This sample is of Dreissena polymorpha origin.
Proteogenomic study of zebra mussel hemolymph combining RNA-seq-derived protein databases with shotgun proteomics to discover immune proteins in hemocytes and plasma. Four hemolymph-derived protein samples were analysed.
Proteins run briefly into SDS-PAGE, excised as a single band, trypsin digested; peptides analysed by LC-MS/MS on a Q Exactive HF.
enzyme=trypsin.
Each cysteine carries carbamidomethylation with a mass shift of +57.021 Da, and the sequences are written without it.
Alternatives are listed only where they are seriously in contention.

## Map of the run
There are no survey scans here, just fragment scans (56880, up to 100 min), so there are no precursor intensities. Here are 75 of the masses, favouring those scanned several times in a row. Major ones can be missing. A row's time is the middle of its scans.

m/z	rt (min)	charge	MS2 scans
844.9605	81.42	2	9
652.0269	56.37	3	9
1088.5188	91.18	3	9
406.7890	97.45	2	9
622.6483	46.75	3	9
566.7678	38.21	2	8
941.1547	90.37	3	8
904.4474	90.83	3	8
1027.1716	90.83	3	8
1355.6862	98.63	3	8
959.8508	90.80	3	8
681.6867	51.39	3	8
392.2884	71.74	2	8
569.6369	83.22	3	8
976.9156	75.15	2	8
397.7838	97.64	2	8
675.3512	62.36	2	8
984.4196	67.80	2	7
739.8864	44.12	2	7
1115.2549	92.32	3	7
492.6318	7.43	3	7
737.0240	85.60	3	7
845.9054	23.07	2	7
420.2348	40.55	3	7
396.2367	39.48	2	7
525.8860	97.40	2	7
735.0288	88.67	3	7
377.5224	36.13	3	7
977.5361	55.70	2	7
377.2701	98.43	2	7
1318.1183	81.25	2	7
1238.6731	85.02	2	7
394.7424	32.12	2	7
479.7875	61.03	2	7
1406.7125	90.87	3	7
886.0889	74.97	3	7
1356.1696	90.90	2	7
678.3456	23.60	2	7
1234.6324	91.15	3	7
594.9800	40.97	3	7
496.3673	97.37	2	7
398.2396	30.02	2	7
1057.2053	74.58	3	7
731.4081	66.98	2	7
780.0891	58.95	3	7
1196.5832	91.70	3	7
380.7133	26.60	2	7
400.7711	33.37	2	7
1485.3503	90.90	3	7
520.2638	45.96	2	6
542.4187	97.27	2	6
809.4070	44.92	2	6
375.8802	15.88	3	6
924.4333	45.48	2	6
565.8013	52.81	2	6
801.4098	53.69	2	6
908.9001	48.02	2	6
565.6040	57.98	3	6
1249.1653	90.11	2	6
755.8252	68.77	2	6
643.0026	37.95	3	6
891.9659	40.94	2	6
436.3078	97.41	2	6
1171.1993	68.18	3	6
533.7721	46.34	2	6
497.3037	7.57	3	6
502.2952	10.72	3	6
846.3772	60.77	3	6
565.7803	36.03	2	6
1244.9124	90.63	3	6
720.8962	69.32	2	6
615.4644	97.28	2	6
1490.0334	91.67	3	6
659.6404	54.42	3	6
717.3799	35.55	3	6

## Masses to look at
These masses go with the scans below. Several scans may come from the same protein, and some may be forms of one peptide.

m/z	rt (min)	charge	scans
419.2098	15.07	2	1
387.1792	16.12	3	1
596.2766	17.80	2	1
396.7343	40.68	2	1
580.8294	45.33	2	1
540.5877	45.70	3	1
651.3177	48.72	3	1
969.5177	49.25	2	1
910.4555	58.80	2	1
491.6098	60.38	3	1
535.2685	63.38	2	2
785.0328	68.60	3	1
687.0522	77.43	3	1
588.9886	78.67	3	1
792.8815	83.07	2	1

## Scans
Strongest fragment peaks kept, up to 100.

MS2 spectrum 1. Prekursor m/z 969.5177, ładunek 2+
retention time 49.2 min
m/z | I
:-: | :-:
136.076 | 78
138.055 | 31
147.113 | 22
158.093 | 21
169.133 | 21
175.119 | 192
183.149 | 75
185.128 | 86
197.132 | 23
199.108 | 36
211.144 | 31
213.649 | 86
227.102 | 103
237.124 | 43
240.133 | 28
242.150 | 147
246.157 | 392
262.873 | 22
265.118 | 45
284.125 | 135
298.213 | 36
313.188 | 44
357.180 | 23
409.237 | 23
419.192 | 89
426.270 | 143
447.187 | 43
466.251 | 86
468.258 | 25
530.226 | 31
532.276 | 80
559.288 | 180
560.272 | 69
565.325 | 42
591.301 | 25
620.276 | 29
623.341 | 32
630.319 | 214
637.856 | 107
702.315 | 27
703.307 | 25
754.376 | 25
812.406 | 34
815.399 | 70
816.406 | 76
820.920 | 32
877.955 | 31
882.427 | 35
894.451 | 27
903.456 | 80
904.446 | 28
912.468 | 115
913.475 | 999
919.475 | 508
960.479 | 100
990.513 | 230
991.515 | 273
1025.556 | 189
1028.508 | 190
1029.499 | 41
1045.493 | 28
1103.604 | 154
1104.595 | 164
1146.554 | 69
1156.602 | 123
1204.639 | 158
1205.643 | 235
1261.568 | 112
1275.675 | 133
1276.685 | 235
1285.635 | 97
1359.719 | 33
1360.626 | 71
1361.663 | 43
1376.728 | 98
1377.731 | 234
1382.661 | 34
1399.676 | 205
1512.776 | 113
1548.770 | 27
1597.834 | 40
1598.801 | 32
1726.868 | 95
Marked peaks: y1 = 175.119, y2 = 246.157, y5 = 559.288, y6 = 630.319, y8 = 816.406, y9 = 913.475, y10 = 1028.508, y11 = 1156.602, y12 = 1285.635, y13 = 1399.676, y14 = 1512.776, y15^2 = 820.920, b2 = 185.128, b3 = 298.213, b4 = 426.270, b9 = 1025.556, y1-NH3 = 158.093, y13-NH3 = 1382.661, y15-NH3^2 = 812.406, y17-NH3^2 = 904.446, b4-NH3 = 409.237, b10-H2O = 1104.595, internal PT = 199.108, internal IQ = 242.150, internal AIQ = 313.188, internal LNE = 357.180
Candidate peptides:
#1 LAIQLNEKDPSVAPTDAR 0.99
Protein: Oxysterol-binding protein (DPMN_100244, A0A9D4LFJ3)

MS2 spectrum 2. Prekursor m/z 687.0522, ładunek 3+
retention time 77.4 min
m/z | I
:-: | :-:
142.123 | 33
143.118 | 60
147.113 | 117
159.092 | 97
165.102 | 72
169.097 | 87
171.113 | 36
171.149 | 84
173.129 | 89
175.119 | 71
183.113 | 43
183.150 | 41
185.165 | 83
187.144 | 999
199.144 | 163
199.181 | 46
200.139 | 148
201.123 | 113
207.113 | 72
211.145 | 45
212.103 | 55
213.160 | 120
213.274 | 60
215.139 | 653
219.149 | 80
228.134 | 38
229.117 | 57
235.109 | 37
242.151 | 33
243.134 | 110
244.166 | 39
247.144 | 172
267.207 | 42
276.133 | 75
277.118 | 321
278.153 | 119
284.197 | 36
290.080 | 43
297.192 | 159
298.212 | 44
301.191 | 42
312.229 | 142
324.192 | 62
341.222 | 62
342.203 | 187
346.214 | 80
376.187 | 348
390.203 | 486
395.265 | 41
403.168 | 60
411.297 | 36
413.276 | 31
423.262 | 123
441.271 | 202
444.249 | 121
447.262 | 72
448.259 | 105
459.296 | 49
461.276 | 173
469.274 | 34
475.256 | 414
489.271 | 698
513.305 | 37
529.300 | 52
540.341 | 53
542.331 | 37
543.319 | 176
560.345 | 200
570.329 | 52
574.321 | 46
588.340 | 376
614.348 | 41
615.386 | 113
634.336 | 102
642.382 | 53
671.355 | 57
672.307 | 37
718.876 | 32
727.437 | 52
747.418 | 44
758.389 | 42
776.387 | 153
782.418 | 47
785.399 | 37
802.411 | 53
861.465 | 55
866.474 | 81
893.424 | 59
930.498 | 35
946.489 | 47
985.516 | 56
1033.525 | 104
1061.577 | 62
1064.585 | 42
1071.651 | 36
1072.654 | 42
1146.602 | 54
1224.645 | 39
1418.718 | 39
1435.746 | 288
Marked peaks: y1 = 147.113, y2 = 278.153, y4 = 448.259, y5 = 634.336, y6 = 747.418, y7 = 861.465, y9 = 1061.577, y10 = 1224.645, y12 = 1435.746, y13^2 = 782.418, y15^2 = 866.474, b2 = 215.139, y12-NH3 = 1418.718, a2 = 187.144, internal PAK = 297.192, internal LIPA = 395.265, internal PAKPNY = 671.355, immonium W = 159.092
Candidate peptides:
#1 TLIPAKPNYSLNLWGIMK 0.99
Protein: Oxysterol-binding protein (DPMN_100244, A0A9D4LFJ3)

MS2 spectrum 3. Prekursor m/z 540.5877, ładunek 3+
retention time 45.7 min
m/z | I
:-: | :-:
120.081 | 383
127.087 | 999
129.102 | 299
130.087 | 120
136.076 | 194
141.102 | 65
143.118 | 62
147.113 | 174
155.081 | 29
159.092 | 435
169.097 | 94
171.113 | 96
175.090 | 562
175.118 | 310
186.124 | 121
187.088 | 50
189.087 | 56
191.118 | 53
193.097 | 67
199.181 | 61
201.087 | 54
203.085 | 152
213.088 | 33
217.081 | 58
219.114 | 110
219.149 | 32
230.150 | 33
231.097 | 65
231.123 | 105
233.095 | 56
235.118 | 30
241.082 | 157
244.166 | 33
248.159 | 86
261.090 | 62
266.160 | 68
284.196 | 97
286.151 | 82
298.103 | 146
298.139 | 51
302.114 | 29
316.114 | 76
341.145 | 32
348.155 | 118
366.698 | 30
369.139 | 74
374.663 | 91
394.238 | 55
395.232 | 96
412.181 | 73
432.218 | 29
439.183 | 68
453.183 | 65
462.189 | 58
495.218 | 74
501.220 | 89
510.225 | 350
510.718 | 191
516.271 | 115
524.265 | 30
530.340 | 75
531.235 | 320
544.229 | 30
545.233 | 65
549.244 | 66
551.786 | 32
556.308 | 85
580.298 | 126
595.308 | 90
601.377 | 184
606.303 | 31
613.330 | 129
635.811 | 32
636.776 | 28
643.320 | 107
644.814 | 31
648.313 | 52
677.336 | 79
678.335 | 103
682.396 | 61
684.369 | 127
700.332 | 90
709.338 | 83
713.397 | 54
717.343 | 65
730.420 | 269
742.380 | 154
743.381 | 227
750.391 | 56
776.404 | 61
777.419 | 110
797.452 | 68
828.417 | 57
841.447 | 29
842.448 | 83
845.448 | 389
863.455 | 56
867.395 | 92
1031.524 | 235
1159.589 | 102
Marked peaks: y1 = 147.113, y4 = 530.340, y5 = 601.377, y6 = 730.420, y7 = 845.448, y8 = 1031.524, y8^2 = 516.271, y9^2 = 551.786, y10 = 1159.589, y10^2 = 580.298, y11^2 = 644.814, y12^2 = 709.338, b2 = 203.085, y1-H2O = 129.102, y1-NH3 = 130.087, y6-NH3 = 713.397, y7-NH3 = 828.417, y11-H2O^2 = 635.811, y12-H2O^2 = 700.332, a2 = 175.090, internal EEG-H2O = 298.103, internal EEG = 316.114, immonium W = 159.092
Candidate peptides:
#1 AMEEGAWDEANRLK 0.99
Protein: Oxysterol-binding protein (DPMN_100244, A0A9D4LFJ3)
Likely interfering peptide: KHPAENVVFAEFTK/3 at m/z 539.62, with y2 = 248.159, b2 = 266.160, y5 = 595.308, b6 = 677.336, y6 = 742.380, b7 = 776.404, y7 = 841.447

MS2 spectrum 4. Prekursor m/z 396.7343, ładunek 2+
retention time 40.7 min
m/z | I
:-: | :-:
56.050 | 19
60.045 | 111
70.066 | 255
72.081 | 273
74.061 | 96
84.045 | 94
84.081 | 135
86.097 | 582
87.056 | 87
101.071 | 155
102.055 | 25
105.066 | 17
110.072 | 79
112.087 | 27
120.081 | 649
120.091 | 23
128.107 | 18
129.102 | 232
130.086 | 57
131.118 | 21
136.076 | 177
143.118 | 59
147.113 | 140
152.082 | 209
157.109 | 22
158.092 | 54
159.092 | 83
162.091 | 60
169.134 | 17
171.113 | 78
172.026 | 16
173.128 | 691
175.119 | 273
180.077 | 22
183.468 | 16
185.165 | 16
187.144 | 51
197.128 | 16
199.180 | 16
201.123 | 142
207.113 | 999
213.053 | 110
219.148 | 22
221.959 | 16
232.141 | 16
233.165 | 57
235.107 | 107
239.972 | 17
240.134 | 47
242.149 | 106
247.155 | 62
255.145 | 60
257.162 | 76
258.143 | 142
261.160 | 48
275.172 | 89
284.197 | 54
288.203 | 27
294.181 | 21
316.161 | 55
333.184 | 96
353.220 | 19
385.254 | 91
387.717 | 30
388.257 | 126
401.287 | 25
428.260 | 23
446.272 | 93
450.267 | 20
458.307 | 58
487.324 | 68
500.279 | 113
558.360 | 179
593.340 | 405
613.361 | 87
Marked peaks: y1 = 147.113, y2 = 275.172, y3 = 388.257, y4 = 487.324, y5 = 558.360, y6^2 = 353.220, b2 = 235.107, y1-H2O = 129.102, y1-NH3 = 130.086, y2-H2O = 257.162, y2-NH3 = 258.143, b5-H2O = 500.279, a1 = 60.045, a2 = 207.113, internal AV-CO = 143.118, internal AV = 171.113, internal LQ = 242.149, internal AVL = 284.197, immonium V = 72.081, immonium Q-NH3 = 84.045, immonium K-NH3 = 84.081, immonium L/I = 86.097, immonium Q = 101.071, immonium F = 120.081
Candidate peptides:
#1 SFAVLQK 0.99
Protein: Sulfatase N-terminal domain-containing protein (DPMN_007145, A0A9D4MSR7)

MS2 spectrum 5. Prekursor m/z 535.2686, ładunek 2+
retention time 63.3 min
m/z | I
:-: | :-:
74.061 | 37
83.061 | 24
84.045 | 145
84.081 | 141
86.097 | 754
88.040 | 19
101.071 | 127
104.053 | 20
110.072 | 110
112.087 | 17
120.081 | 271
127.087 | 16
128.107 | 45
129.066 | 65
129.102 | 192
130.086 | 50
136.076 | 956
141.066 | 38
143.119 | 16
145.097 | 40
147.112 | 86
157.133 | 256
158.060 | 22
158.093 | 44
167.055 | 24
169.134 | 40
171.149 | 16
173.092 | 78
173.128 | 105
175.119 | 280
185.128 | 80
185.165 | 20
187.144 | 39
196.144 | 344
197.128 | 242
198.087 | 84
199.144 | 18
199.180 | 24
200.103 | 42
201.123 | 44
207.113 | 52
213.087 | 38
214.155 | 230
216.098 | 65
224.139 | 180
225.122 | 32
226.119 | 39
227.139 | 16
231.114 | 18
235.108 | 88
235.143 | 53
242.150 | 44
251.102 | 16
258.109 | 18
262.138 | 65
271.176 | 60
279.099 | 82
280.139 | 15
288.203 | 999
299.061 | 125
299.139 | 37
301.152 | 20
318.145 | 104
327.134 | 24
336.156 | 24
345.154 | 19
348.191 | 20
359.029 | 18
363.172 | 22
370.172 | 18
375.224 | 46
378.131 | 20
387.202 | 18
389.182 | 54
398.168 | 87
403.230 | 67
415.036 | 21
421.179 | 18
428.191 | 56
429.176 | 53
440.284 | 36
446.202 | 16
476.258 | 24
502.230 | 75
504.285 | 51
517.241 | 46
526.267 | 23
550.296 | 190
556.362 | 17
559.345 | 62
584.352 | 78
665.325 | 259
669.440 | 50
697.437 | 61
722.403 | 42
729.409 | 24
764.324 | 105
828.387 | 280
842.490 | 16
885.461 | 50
Marked peaks: y1 = 175.119, y2 = 288.203, y3 = 403.230, y4 = 550.296, y5 = 665.325, y6 = 828.387, b2 = 242.150, y1-NH3 = 158.093, y2-NH3 = 271.176, b2-H2O = 224.139, b2-NH3 = 225.122, b3-H2O = 387.202, b4-H2O = 502.230, b6-H2O = 764.324, a1 = 101.071, a2 = 214.155, parent-H2O^2 = 526.267, internal YD-CO = 251.102, internal YD = 279.099, internal DFD = 378.131, immonium Q-NH3 = 84.045, immonium L/I = 86.097, immonium D = 88.040, immonium R-NH3 = 112.087, immonium F = 120.081, immonium Y = 136.076
Candidate peptides:
#1 QLYDFDIR 0.99
Protein: Sulfatase N-terminal domain-containing protein (DPMN_007145, A0A9D4MSR7)

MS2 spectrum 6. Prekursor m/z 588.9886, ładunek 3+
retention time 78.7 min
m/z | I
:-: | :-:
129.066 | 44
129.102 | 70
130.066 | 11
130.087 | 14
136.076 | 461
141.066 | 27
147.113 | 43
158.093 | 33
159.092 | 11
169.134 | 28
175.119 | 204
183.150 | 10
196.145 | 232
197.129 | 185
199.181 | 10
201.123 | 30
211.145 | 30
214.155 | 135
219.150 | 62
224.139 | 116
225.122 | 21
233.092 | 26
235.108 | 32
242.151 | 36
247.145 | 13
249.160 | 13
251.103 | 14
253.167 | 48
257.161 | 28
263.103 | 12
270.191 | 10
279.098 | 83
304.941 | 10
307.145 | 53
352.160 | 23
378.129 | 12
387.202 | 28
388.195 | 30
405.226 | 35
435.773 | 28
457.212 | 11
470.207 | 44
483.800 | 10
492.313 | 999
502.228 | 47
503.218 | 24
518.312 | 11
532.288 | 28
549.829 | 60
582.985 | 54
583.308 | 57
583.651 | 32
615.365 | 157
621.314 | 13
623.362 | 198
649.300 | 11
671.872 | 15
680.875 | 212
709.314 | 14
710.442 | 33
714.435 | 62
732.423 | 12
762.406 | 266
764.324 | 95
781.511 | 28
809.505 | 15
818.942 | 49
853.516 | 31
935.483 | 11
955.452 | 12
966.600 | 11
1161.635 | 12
Marked peaks: y1 = 175.119, y3 = 405.226, y4 = 518.312, y5 = 615.365, y6 = 714.435, y7^2 = 435.773, y8^2 = 492.313, y9^2 = 549.829, y10^2 = 623.362, y12^2 = 762.406, y13^2 = 818.942, b2 = 242.151, b11^2 = 680.875, y1-NH3 = 158.093, y2-NH3 = 257.161, y7-NH3 = 853.516, y8-NH3 = 966.600, y8-NH3^2 = 483.800, b2-H2O = 224.139, b2-NH3 = 225.122, b3-H2O = 387.202, b4-H2O = 502.228, b4-NH3 = 503.218, b5-H2O = 649.300, b6-H2O = 764.324, b11-H2O^2 = 671.872, a2 = 214.155, parent-H2O^3 = 582.985, parent-NH3^3 = 583.308, internal VP-CO = 169.134, internal PL-CO = 183.150, internal VP = 197.129, internal PL = 211.145, internal DF-CO = 235.108, internal YD-CO = 251.103, internal DF = 263.103, internal IR = 270.191, internal YD = 279.098, internal DFD = 378.129, internal FDIR = 532.288, immonium Y = 136.076
Candidate peptides:
#1 QLYDFDIRVPLMVR 0.99
Protein: Sulfatase N-terminal domain-containing protein (DPMN_007145, A0A9D4MSR7)

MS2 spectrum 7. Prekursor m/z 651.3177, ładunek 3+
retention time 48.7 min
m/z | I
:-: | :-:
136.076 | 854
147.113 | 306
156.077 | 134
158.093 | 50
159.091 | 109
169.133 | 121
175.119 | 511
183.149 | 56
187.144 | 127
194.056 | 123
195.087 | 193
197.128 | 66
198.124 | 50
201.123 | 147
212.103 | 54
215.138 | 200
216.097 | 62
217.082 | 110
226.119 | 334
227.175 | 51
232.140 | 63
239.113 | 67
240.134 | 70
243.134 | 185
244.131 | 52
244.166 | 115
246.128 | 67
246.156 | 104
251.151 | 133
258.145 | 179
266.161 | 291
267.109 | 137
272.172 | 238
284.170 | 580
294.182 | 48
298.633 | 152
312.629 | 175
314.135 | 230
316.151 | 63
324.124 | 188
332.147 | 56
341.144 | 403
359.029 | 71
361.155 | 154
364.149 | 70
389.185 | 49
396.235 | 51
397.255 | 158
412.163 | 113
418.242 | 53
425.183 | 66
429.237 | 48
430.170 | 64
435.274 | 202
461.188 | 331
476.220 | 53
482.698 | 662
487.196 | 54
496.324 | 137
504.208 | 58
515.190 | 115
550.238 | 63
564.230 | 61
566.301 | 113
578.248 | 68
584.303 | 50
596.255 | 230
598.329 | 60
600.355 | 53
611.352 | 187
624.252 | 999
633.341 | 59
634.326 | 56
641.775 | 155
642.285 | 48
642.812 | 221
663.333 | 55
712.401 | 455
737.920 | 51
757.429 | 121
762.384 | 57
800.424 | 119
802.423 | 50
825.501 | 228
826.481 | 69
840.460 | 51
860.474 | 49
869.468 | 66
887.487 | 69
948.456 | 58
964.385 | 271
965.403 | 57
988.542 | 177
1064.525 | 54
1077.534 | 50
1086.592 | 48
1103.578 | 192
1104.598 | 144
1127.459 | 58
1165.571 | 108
Marked peaks: y1 = 147.113, y2 = 284.170, y3 = 397.255, y4 = 496.324, y5 = 611.352, y6 = 712.401, y8 = 988.542, y9 = 1103.578, b2 = 195.087, b3 = 332.147, b4 = 461.188, b5 = 624.252, b5^2 = 312.629, b6^2 = 361.155, b7^2 = 425.183, b8 = 964.385, b8^2 = 482.698, b9 = 1127.459, b9^2 = 564.230, y2-H2O = 266.161, b3-H2O = 314.135, a5 = 596.255, internal LT-CO = 187.144, internal LT-H2O = 197.128, internal PQ-CO = 198.124, internal LT = 215.138, internal TD = 217.082, internal PQ = 226.119, internal HE-CO = 239.113, internal IH = 251.151, internal HE = 267.109, internal TDV = 316.151, internal PQD = 341.144, internal HEY-H2O = 412.163, internal LTDV = 429.237, internal HEY = 430.170, internal GHEY = 487.196, internal YPQD = 504.208, immonium Y = 136.076
Candidate peptides:
#1 HGHEYPQDYLTDVIHK 0.99
Protein: Sulfatase N-terminal domain-containing protein (DPMN_007145, A0A9D4MSR7)

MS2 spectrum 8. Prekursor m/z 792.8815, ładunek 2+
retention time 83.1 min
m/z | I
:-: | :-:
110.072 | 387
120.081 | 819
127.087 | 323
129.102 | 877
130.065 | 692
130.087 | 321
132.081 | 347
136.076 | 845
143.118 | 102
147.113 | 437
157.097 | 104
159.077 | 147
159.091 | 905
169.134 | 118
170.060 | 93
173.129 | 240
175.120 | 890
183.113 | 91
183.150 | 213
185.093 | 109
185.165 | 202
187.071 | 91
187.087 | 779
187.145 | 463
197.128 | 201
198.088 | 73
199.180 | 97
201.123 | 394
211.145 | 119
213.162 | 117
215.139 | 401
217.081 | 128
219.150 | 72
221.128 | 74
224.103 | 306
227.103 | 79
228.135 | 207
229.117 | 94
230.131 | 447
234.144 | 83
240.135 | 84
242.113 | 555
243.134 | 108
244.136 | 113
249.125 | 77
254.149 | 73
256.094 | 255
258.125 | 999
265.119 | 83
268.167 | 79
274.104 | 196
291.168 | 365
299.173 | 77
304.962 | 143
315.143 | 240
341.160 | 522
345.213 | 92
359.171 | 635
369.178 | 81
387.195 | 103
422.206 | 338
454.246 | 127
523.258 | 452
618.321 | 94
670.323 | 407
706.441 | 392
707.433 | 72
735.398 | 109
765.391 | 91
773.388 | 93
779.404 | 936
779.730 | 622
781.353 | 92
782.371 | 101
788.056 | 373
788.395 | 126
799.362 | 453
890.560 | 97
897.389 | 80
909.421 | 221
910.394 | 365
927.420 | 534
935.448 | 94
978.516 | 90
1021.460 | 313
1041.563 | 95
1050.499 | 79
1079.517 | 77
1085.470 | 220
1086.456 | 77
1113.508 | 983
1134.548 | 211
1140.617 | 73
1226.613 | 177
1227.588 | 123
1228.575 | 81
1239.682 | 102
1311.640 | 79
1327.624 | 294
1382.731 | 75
Marked peaks: y1 = 147.113, y2 = 234.144, y3 = 291.168, y4 = 422.206, y5 = 523.258, y6 = 670.323, y7 = 799.362, y8 = 927.420, y9 = 1113.508, y11 = 1327.624, b2 = 258.125, b3 = 359.171, y1-H2O = 129.102, y1-NH3 = 130.087, y7-H2O = 781.353, y8-H2O = 909.421, y8-NH3 = 910.394, b3-H2O = 341.160, b4-H2O = 454.246, a2 = 230.131, immonium F = 120.081, immonium W = 159.091
Candidate peptides:
#1 AWTLWQEFTMGSK 0.99
Protein: Oxysterol-binding protein (DPMN_100244, A0A9D4LFJ3)

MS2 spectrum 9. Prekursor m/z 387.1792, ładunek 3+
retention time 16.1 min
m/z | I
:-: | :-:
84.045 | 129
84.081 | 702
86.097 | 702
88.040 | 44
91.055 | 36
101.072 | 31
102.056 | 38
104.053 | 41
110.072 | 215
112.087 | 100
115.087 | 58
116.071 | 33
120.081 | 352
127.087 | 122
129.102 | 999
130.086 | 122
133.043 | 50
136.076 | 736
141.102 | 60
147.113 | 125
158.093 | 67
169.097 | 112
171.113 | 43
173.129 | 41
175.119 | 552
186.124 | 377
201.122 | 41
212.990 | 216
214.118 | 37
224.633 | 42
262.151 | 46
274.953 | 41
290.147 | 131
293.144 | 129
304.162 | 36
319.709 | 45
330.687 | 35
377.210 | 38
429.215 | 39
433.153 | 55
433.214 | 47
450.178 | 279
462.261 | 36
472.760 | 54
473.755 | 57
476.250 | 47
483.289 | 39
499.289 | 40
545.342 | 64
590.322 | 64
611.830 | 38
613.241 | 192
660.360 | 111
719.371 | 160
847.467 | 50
Marked peaks: nothing assigned
Candidate peptides: no reliable match

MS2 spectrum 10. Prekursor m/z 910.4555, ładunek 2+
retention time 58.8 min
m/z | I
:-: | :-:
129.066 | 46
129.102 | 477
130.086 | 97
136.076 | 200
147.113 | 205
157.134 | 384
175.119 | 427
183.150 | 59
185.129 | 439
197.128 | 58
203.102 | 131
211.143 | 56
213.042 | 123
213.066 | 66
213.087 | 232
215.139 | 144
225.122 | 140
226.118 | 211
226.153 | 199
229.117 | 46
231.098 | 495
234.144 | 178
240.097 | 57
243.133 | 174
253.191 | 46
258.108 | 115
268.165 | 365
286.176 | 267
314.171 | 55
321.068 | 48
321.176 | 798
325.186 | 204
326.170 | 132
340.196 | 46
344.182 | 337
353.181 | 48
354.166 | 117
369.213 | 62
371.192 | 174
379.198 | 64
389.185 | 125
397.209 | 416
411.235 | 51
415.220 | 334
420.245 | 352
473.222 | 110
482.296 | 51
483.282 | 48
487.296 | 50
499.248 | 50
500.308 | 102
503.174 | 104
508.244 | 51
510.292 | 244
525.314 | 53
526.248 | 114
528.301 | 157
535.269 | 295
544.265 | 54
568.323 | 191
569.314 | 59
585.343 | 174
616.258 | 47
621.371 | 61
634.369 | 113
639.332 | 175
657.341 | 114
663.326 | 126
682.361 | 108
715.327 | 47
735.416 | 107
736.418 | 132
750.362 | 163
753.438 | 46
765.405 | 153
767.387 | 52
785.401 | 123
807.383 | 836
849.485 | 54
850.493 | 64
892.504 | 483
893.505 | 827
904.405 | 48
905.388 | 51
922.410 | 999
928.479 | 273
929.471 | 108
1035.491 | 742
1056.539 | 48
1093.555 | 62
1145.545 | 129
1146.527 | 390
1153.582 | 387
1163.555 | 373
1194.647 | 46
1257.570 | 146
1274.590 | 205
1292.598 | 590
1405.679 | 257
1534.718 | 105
Marked peaks: y1 = 147.113, y2 = 234.144, y3 = 321.176, y4 = 420.245, y5 = 535.269, y6 = 663.326, y7 = 750.362, y8 = 807.383, y9 = 922.410, y10 = 1035.491, y11 = 1163.555, y12 = 1292.598, y13 = 1405.679, y14 = 1534.718, b2 = 185.129, b3 = 286.176, b4 = 415.220, b5 = 528.301, b6 = 657.341, b7 = 785.401, y1-H2O = 129.102, y1-NH3 = 130.086, y9-H2O = 904.405, y9-NH3 = 905.388, y11-H2O = 1145.545, y11-NH3 = 1146.527, y12-H2O = 1274.590, b3-H2O = 268.165, b4-H2O = 397.209, b5-H2O = 510.292, b6-H2O = 639.332, b7-H2O = 767.387, a2 = 157.134, a5 = 500.308, internal LT-H2O = 197.128, internal TE-CO = 203.102, internal TE-H2O = 213.087, internal LT = 215.139, internal EL-H2O = 225.122, internal LD = 229.117, internal TE = 231.098, internal EQ-H2O = 240.097, internal EL = 243.133, internal EQ = 258.108, internal LTE-H2O = 326.170, internal LTE = 344.182, internal LEQ-H2O = 353.181, internal LEQ = 371.192, internal TELE = 473.222
Candidate peptides:
#1 ALTELEQLDGSQDVSSK 0.90
Protein: Oxysterol-binding protein (DPMN_100244, A0A9D4LFJ3)

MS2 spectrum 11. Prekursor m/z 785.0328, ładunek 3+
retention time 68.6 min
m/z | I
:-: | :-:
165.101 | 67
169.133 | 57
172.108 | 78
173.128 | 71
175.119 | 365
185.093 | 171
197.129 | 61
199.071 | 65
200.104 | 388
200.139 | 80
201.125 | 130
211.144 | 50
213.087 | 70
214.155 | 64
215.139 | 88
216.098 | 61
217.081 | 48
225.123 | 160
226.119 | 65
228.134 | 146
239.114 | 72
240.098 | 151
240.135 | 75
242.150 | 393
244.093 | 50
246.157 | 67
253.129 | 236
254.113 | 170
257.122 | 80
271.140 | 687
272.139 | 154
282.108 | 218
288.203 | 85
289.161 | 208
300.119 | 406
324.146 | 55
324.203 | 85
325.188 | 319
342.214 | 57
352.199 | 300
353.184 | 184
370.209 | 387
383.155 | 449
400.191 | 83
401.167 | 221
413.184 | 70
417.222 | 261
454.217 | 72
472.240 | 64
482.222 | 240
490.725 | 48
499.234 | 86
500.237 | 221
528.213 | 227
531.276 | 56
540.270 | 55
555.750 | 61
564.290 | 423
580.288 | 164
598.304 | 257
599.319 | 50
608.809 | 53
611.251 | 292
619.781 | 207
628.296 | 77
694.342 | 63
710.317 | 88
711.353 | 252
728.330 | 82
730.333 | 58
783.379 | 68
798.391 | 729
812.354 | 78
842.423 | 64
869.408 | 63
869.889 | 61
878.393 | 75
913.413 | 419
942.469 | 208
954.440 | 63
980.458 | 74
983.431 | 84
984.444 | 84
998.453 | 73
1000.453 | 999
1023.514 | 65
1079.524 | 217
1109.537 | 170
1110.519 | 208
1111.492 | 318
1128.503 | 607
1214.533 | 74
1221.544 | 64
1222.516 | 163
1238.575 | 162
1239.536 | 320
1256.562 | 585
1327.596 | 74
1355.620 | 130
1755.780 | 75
Marked peaks: y1 = 175.119, y2 = 289.161, y3 = 417.222, y4 = 564.290, y5 = 711.353, y6 = 798.391, y7 = 913.413, y8 = 1000.453, y9 = 1128.503, y10 = 1256.562, y11 = 1355.620, y15 = 1755.780, y15^2 = 878.393, b2 = 200.104, b3 = 271.140, b4 = 370.209, b6 = 598.304, b10 = 998.453, y2-NH3 = 272.139, y3-NH3 = 400.191, y5-NH3 = 694.342, y8-NH3 = 983.431, y9-NH3 = 1111.492, y9-H2O^2 = 555.750, y10-H2O = 1238.575, y10-NH3 = 1239.536, y10-H2O^2 = 619.781, y15-H2O^2 = 869.408, y15-NH3^2 = 869.889, b3-H2O = 253.129, b3-NH3 = 254.113, b4-H2O = 352.199, b4-NH3 = 353.184, b6-H2O = 580.288, b10-H2O = 980.458, b11-H2O = 1079.524, a2 = 172.108, a4 = 342.214, internal VP-CO = 169.133, internal TV-CO = 173.128, internal PS = 185.093, internal VP = 197.129, internal DT-H2O = 199.071, internal VQ-CO = 200.139, internal TV = 201.125, internal QS = 216.098, internal DT = 217.081, internal VQ = 228.134, internal AAV = 242.150, internal QQ = 257.122, internal PSD-H2O = 282.108, internal PSD = 300.119, internal PSDT = 401.167, internal PMPS = 413.184, internal PSDTV = 500.237, internal PMPSD = 528.213, internal PSDTVQ = 628.296
Candidate peptides:
#1 QAAVPMPSDTVQQSDSFFQNR 0.99
Protein: Sulfatase N-terminal domain-containing protein (DPMN_007145, A0A9D4MSR7)

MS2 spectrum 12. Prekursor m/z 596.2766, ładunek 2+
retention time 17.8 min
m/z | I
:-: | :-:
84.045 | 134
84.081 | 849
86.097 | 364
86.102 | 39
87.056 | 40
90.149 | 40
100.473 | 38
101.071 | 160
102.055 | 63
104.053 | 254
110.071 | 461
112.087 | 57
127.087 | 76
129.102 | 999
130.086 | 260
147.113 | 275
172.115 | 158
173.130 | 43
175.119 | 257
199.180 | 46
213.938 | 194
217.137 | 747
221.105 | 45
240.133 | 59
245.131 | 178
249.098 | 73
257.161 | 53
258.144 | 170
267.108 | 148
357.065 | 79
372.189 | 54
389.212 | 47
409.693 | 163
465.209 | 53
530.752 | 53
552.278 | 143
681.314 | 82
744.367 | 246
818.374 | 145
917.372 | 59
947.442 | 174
Marked peaks: y1 = 147.113, y3 = 389.212, y4 = 552.278, y5 = 681.314, y6 = 818.374, y6^2 = 409.693, y8^2 = 530.752, b2 = 245.131, b7 = 917.372, y1-H2O = 129.102, y1-NH3 = 130.086, y2-H2O = 257.161, y2-NH3 = 258.144, y3-NH3 = 372.189, y7-H2O^2 = 465.209, a2 = 217.137, internal EH-H2O = 249.098, internal EH = 267.108, immonium E-H2O = 84.045, immonium K-NH3 = 84.081, immonium L/I = 86.097, immonium N = 87.056, immonium Q = 101.071, immonium E = 102.055, immonium M = 104.053, immonium H = 110.071
Candidate peptides:
#1 MLEHEYNQK 0.99
Protein: Oxysterol-binding protein (DPMN_100244, A0A9D4LFJ3)

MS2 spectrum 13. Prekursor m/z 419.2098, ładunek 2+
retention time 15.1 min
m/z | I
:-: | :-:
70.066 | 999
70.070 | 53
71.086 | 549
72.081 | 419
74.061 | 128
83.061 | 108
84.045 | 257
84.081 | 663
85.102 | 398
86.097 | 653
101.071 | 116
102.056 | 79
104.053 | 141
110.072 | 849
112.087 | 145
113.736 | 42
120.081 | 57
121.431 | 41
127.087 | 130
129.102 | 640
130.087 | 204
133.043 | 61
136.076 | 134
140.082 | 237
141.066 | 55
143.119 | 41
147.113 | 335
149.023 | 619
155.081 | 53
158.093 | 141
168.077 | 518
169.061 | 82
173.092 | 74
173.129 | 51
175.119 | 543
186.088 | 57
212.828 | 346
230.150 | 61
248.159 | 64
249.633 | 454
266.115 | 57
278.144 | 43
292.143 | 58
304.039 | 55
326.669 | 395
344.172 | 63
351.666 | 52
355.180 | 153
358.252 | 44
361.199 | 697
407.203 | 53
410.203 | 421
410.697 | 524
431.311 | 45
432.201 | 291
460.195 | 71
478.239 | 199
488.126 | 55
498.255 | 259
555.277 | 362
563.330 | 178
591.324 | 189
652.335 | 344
Marked peaks: y1 = 175.119, y2 = 361.199, y3 = 498.255, y4 = 555.277, y4^2 = 278.144, y5 = 652.335, y5^2 = 326.669, y6^2 = 355.180, b2 = 186.088, y2-NH3 = 344.172, b2-H2O = 168.077, b2-NH3 = 169.061, b3-NH3 = 266.115, b5-NH3 = 460.195, a1 = 101.071, a2 = 158.093, parent-H2O^2 = 410.203, parent-NH3^2 = 410.697, internal GP-CO = 127.087, internal GP = 155.081, internal PGH = 292.143, immonium P = 70.066, immonium Q-NH3 = 84.045, immonium H = 110.072, immonium R-NH3 = 112.087
Candidate peptides:
#1 QGPGHWR 0.99
Protein: Oxysterol-binding protein (DPMN_100244, A0A9D4LFJ3)

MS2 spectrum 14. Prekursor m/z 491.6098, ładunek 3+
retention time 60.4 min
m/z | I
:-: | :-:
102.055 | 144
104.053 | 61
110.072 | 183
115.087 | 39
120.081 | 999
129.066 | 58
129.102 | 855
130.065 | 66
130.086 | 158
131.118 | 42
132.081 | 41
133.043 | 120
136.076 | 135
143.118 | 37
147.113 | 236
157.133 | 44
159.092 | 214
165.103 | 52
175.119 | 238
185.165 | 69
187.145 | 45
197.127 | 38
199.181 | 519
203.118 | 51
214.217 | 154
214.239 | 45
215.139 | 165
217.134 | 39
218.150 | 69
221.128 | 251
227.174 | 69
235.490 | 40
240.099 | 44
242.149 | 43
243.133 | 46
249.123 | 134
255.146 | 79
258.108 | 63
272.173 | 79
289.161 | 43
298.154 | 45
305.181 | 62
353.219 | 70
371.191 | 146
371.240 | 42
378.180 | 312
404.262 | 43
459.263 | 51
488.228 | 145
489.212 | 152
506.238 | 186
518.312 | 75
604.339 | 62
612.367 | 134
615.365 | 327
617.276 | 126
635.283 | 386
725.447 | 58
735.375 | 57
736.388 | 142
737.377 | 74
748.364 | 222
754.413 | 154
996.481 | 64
Marked peaks: y1 = 147.113, y2 = 218.150, y3 = 378.180, y4 = 506.238, y5 = 635.283, y6 = 748.364, b5 = 612.367, b6 = 725.447, y1-H2O = 129.102, y1-NH3 = 130.086, y4-H2O = 488.228, y4-NH3 = 489.212, y5-H2O = 617.276, internal LQE = 371.191, immonium E = 102.055, immonium C(cam) = 133.043
Candidate peptides:
#1 LKLQELLEQCAK 0.98
Protein: Oxysterol-binding protein (DPMN_100244, A0A9D4LFJ3)

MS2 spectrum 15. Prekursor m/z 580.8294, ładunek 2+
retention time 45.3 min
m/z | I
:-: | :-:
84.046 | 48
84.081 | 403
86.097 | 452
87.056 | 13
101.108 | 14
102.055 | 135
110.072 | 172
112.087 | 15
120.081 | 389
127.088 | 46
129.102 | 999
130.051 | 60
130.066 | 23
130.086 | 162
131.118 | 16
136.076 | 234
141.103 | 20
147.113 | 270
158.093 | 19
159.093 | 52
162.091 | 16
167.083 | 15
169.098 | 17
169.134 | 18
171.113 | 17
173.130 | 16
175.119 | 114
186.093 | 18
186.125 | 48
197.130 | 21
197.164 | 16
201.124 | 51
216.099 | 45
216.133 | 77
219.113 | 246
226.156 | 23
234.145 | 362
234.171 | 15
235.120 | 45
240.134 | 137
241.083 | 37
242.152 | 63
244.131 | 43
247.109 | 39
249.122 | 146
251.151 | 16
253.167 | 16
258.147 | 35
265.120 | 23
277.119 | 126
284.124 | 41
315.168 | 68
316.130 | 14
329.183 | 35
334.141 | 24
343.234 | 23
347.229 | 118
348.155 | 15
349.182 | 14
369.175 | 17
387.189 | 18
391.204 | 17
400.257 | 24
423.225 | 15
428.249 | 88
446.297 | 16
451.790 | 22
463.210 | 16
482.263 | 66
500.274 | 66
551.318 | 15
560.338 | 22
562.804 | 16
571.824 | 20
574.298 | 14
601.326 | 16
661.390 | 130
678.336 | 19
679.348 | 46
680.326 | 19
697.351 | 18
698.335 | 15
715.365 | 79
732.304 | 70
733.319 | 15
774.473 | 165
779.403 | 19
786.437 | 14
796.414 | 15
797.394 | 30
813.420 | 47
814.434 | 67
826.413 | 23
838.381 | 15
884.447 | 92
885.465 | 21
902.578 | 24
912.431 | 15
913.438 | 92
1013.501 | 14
Marked peaks: y1 = 147.113, y2 = 234.145, y3 = 347.229, y4 = 446.297, y5 = 560.338, y6 = 661.390, y7 = 774.473, y8 = 902.578, y8^2 = 451.790, b1 = 130.051, b3 = 387.189, b4 = 500.274, b5 = 601.326, b6 = 715.365, b7 = 814.434, y1-H2O = 129.102, y1-NH3 = 130.086, y2-H2O = 216.133, b2-H2O = 241.083, b3-H2O = 369.175, b4-H2O = 482.263, b6-H2O = 697.351, b6-NH3 = 698.335, b6-H2O^2 = 349.182, b7-H2O = 796.414, b7-NH3 = 797.394, a1 = 102.055, a7 = 786.437, parent-H2O^2 = 571.824, internal TNV = 315.168, internal LTN = 329.183, internal KLT = 343.234, internal LTNV = 428.249, immonium E-H2O = 84.046, immonium K-NH3 = 84.081, immonium L/I = 86.097, immonium N = 87.056, immonium K = 101.108
Candidate peptides:
#1 (ac)-SEKLTNVISK 0.99
Protein: Dolichyl-diphosphooligosaccharide--protein glycosyltransferase subunit DAD1 (DPMN_070526, A0A9D3Z643)

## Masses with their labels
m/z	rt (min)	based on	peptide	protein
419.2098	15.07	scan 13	QGPGHWR	Oxysterol-binding protein (A0A9D4LFJ3)
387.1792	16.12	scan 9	unlabelled	-
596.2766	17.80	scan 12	MLEHEYNQK	Oxysterol-binding protein (A0A9D4LFJ3)
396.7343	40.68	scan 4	SFAVLQK	Sulfatase N-terminal domain-containing protein (A0A9D4MSR7)
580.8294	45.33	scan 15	(ac)-SEKLTNVISK	Dolichyl-diphosphooligosaccharide--protein glycosyltransferase subunit DAD1 (A0A9D3Z643)
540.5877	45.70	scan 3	AMEEGAWDEANRLK	Oxysterol-binding protein (A0A9D4LFJ3)
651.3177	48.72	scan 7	HGHEYPQDYLTDVIHK	Sulfatase N-terminal domain-containing protein (A0A9D4MSR7)
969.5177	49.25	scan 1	LAIQLNEKDPSVAPTDAR	Oxysterol-binding protein (A0A9D4LFJ3)
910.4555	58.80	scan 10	ALTELEQLDGSQDVSSK	Oxysterol-binding protein (A0A9D4LFJ3)
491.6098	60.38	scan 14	LKLQELLEQCAK	Oxysterol-binding protein (A0A9D4LFJ3)
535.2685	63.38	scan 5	QLYDFDIR	Sulfatase N-terminal domain-containing protein (A0A9D4MSR7)
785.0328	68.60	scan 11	QAAVPMPSDTVQQSDSFFQNR	Sulfatase N-terminal domain-containing protein (A0A9D4MSR7)
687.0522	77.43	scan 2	TLIPAKPNYSLNLWGIMK	Oxysterol-binding protein (A0A9D4LFJ3)
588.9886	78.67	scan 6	QLYDFDIRVPLMVR	Sulfatase N-terminal domain-containing protein (A0A9D4MSR7)
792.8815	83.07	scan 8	AWTLWQEFTMGSK	Oxysterol-binding protein (A0A9D4LFJ3)

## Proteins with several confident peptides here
- Scans 1, 2, 3, 8, 10, 12, 13 and 14: 8 peptides of Oxysterol-binding protein (DPMN_100244, A0A9D4LFJ3). These scans cover residues 152-168, 207-227, 276-282, 361-378, 489-501, 647-664 and 671-684 of its 785 residues.
- Scans 4, 5, 6, 7 and 11: 5 peptides of Sulfatase N-terminal domain-containing protein (DPMN_007145, A0A9D4MSR7). These scans cover residues 131-146, 209-229, 279-292 and 437-443 of its 466 residues.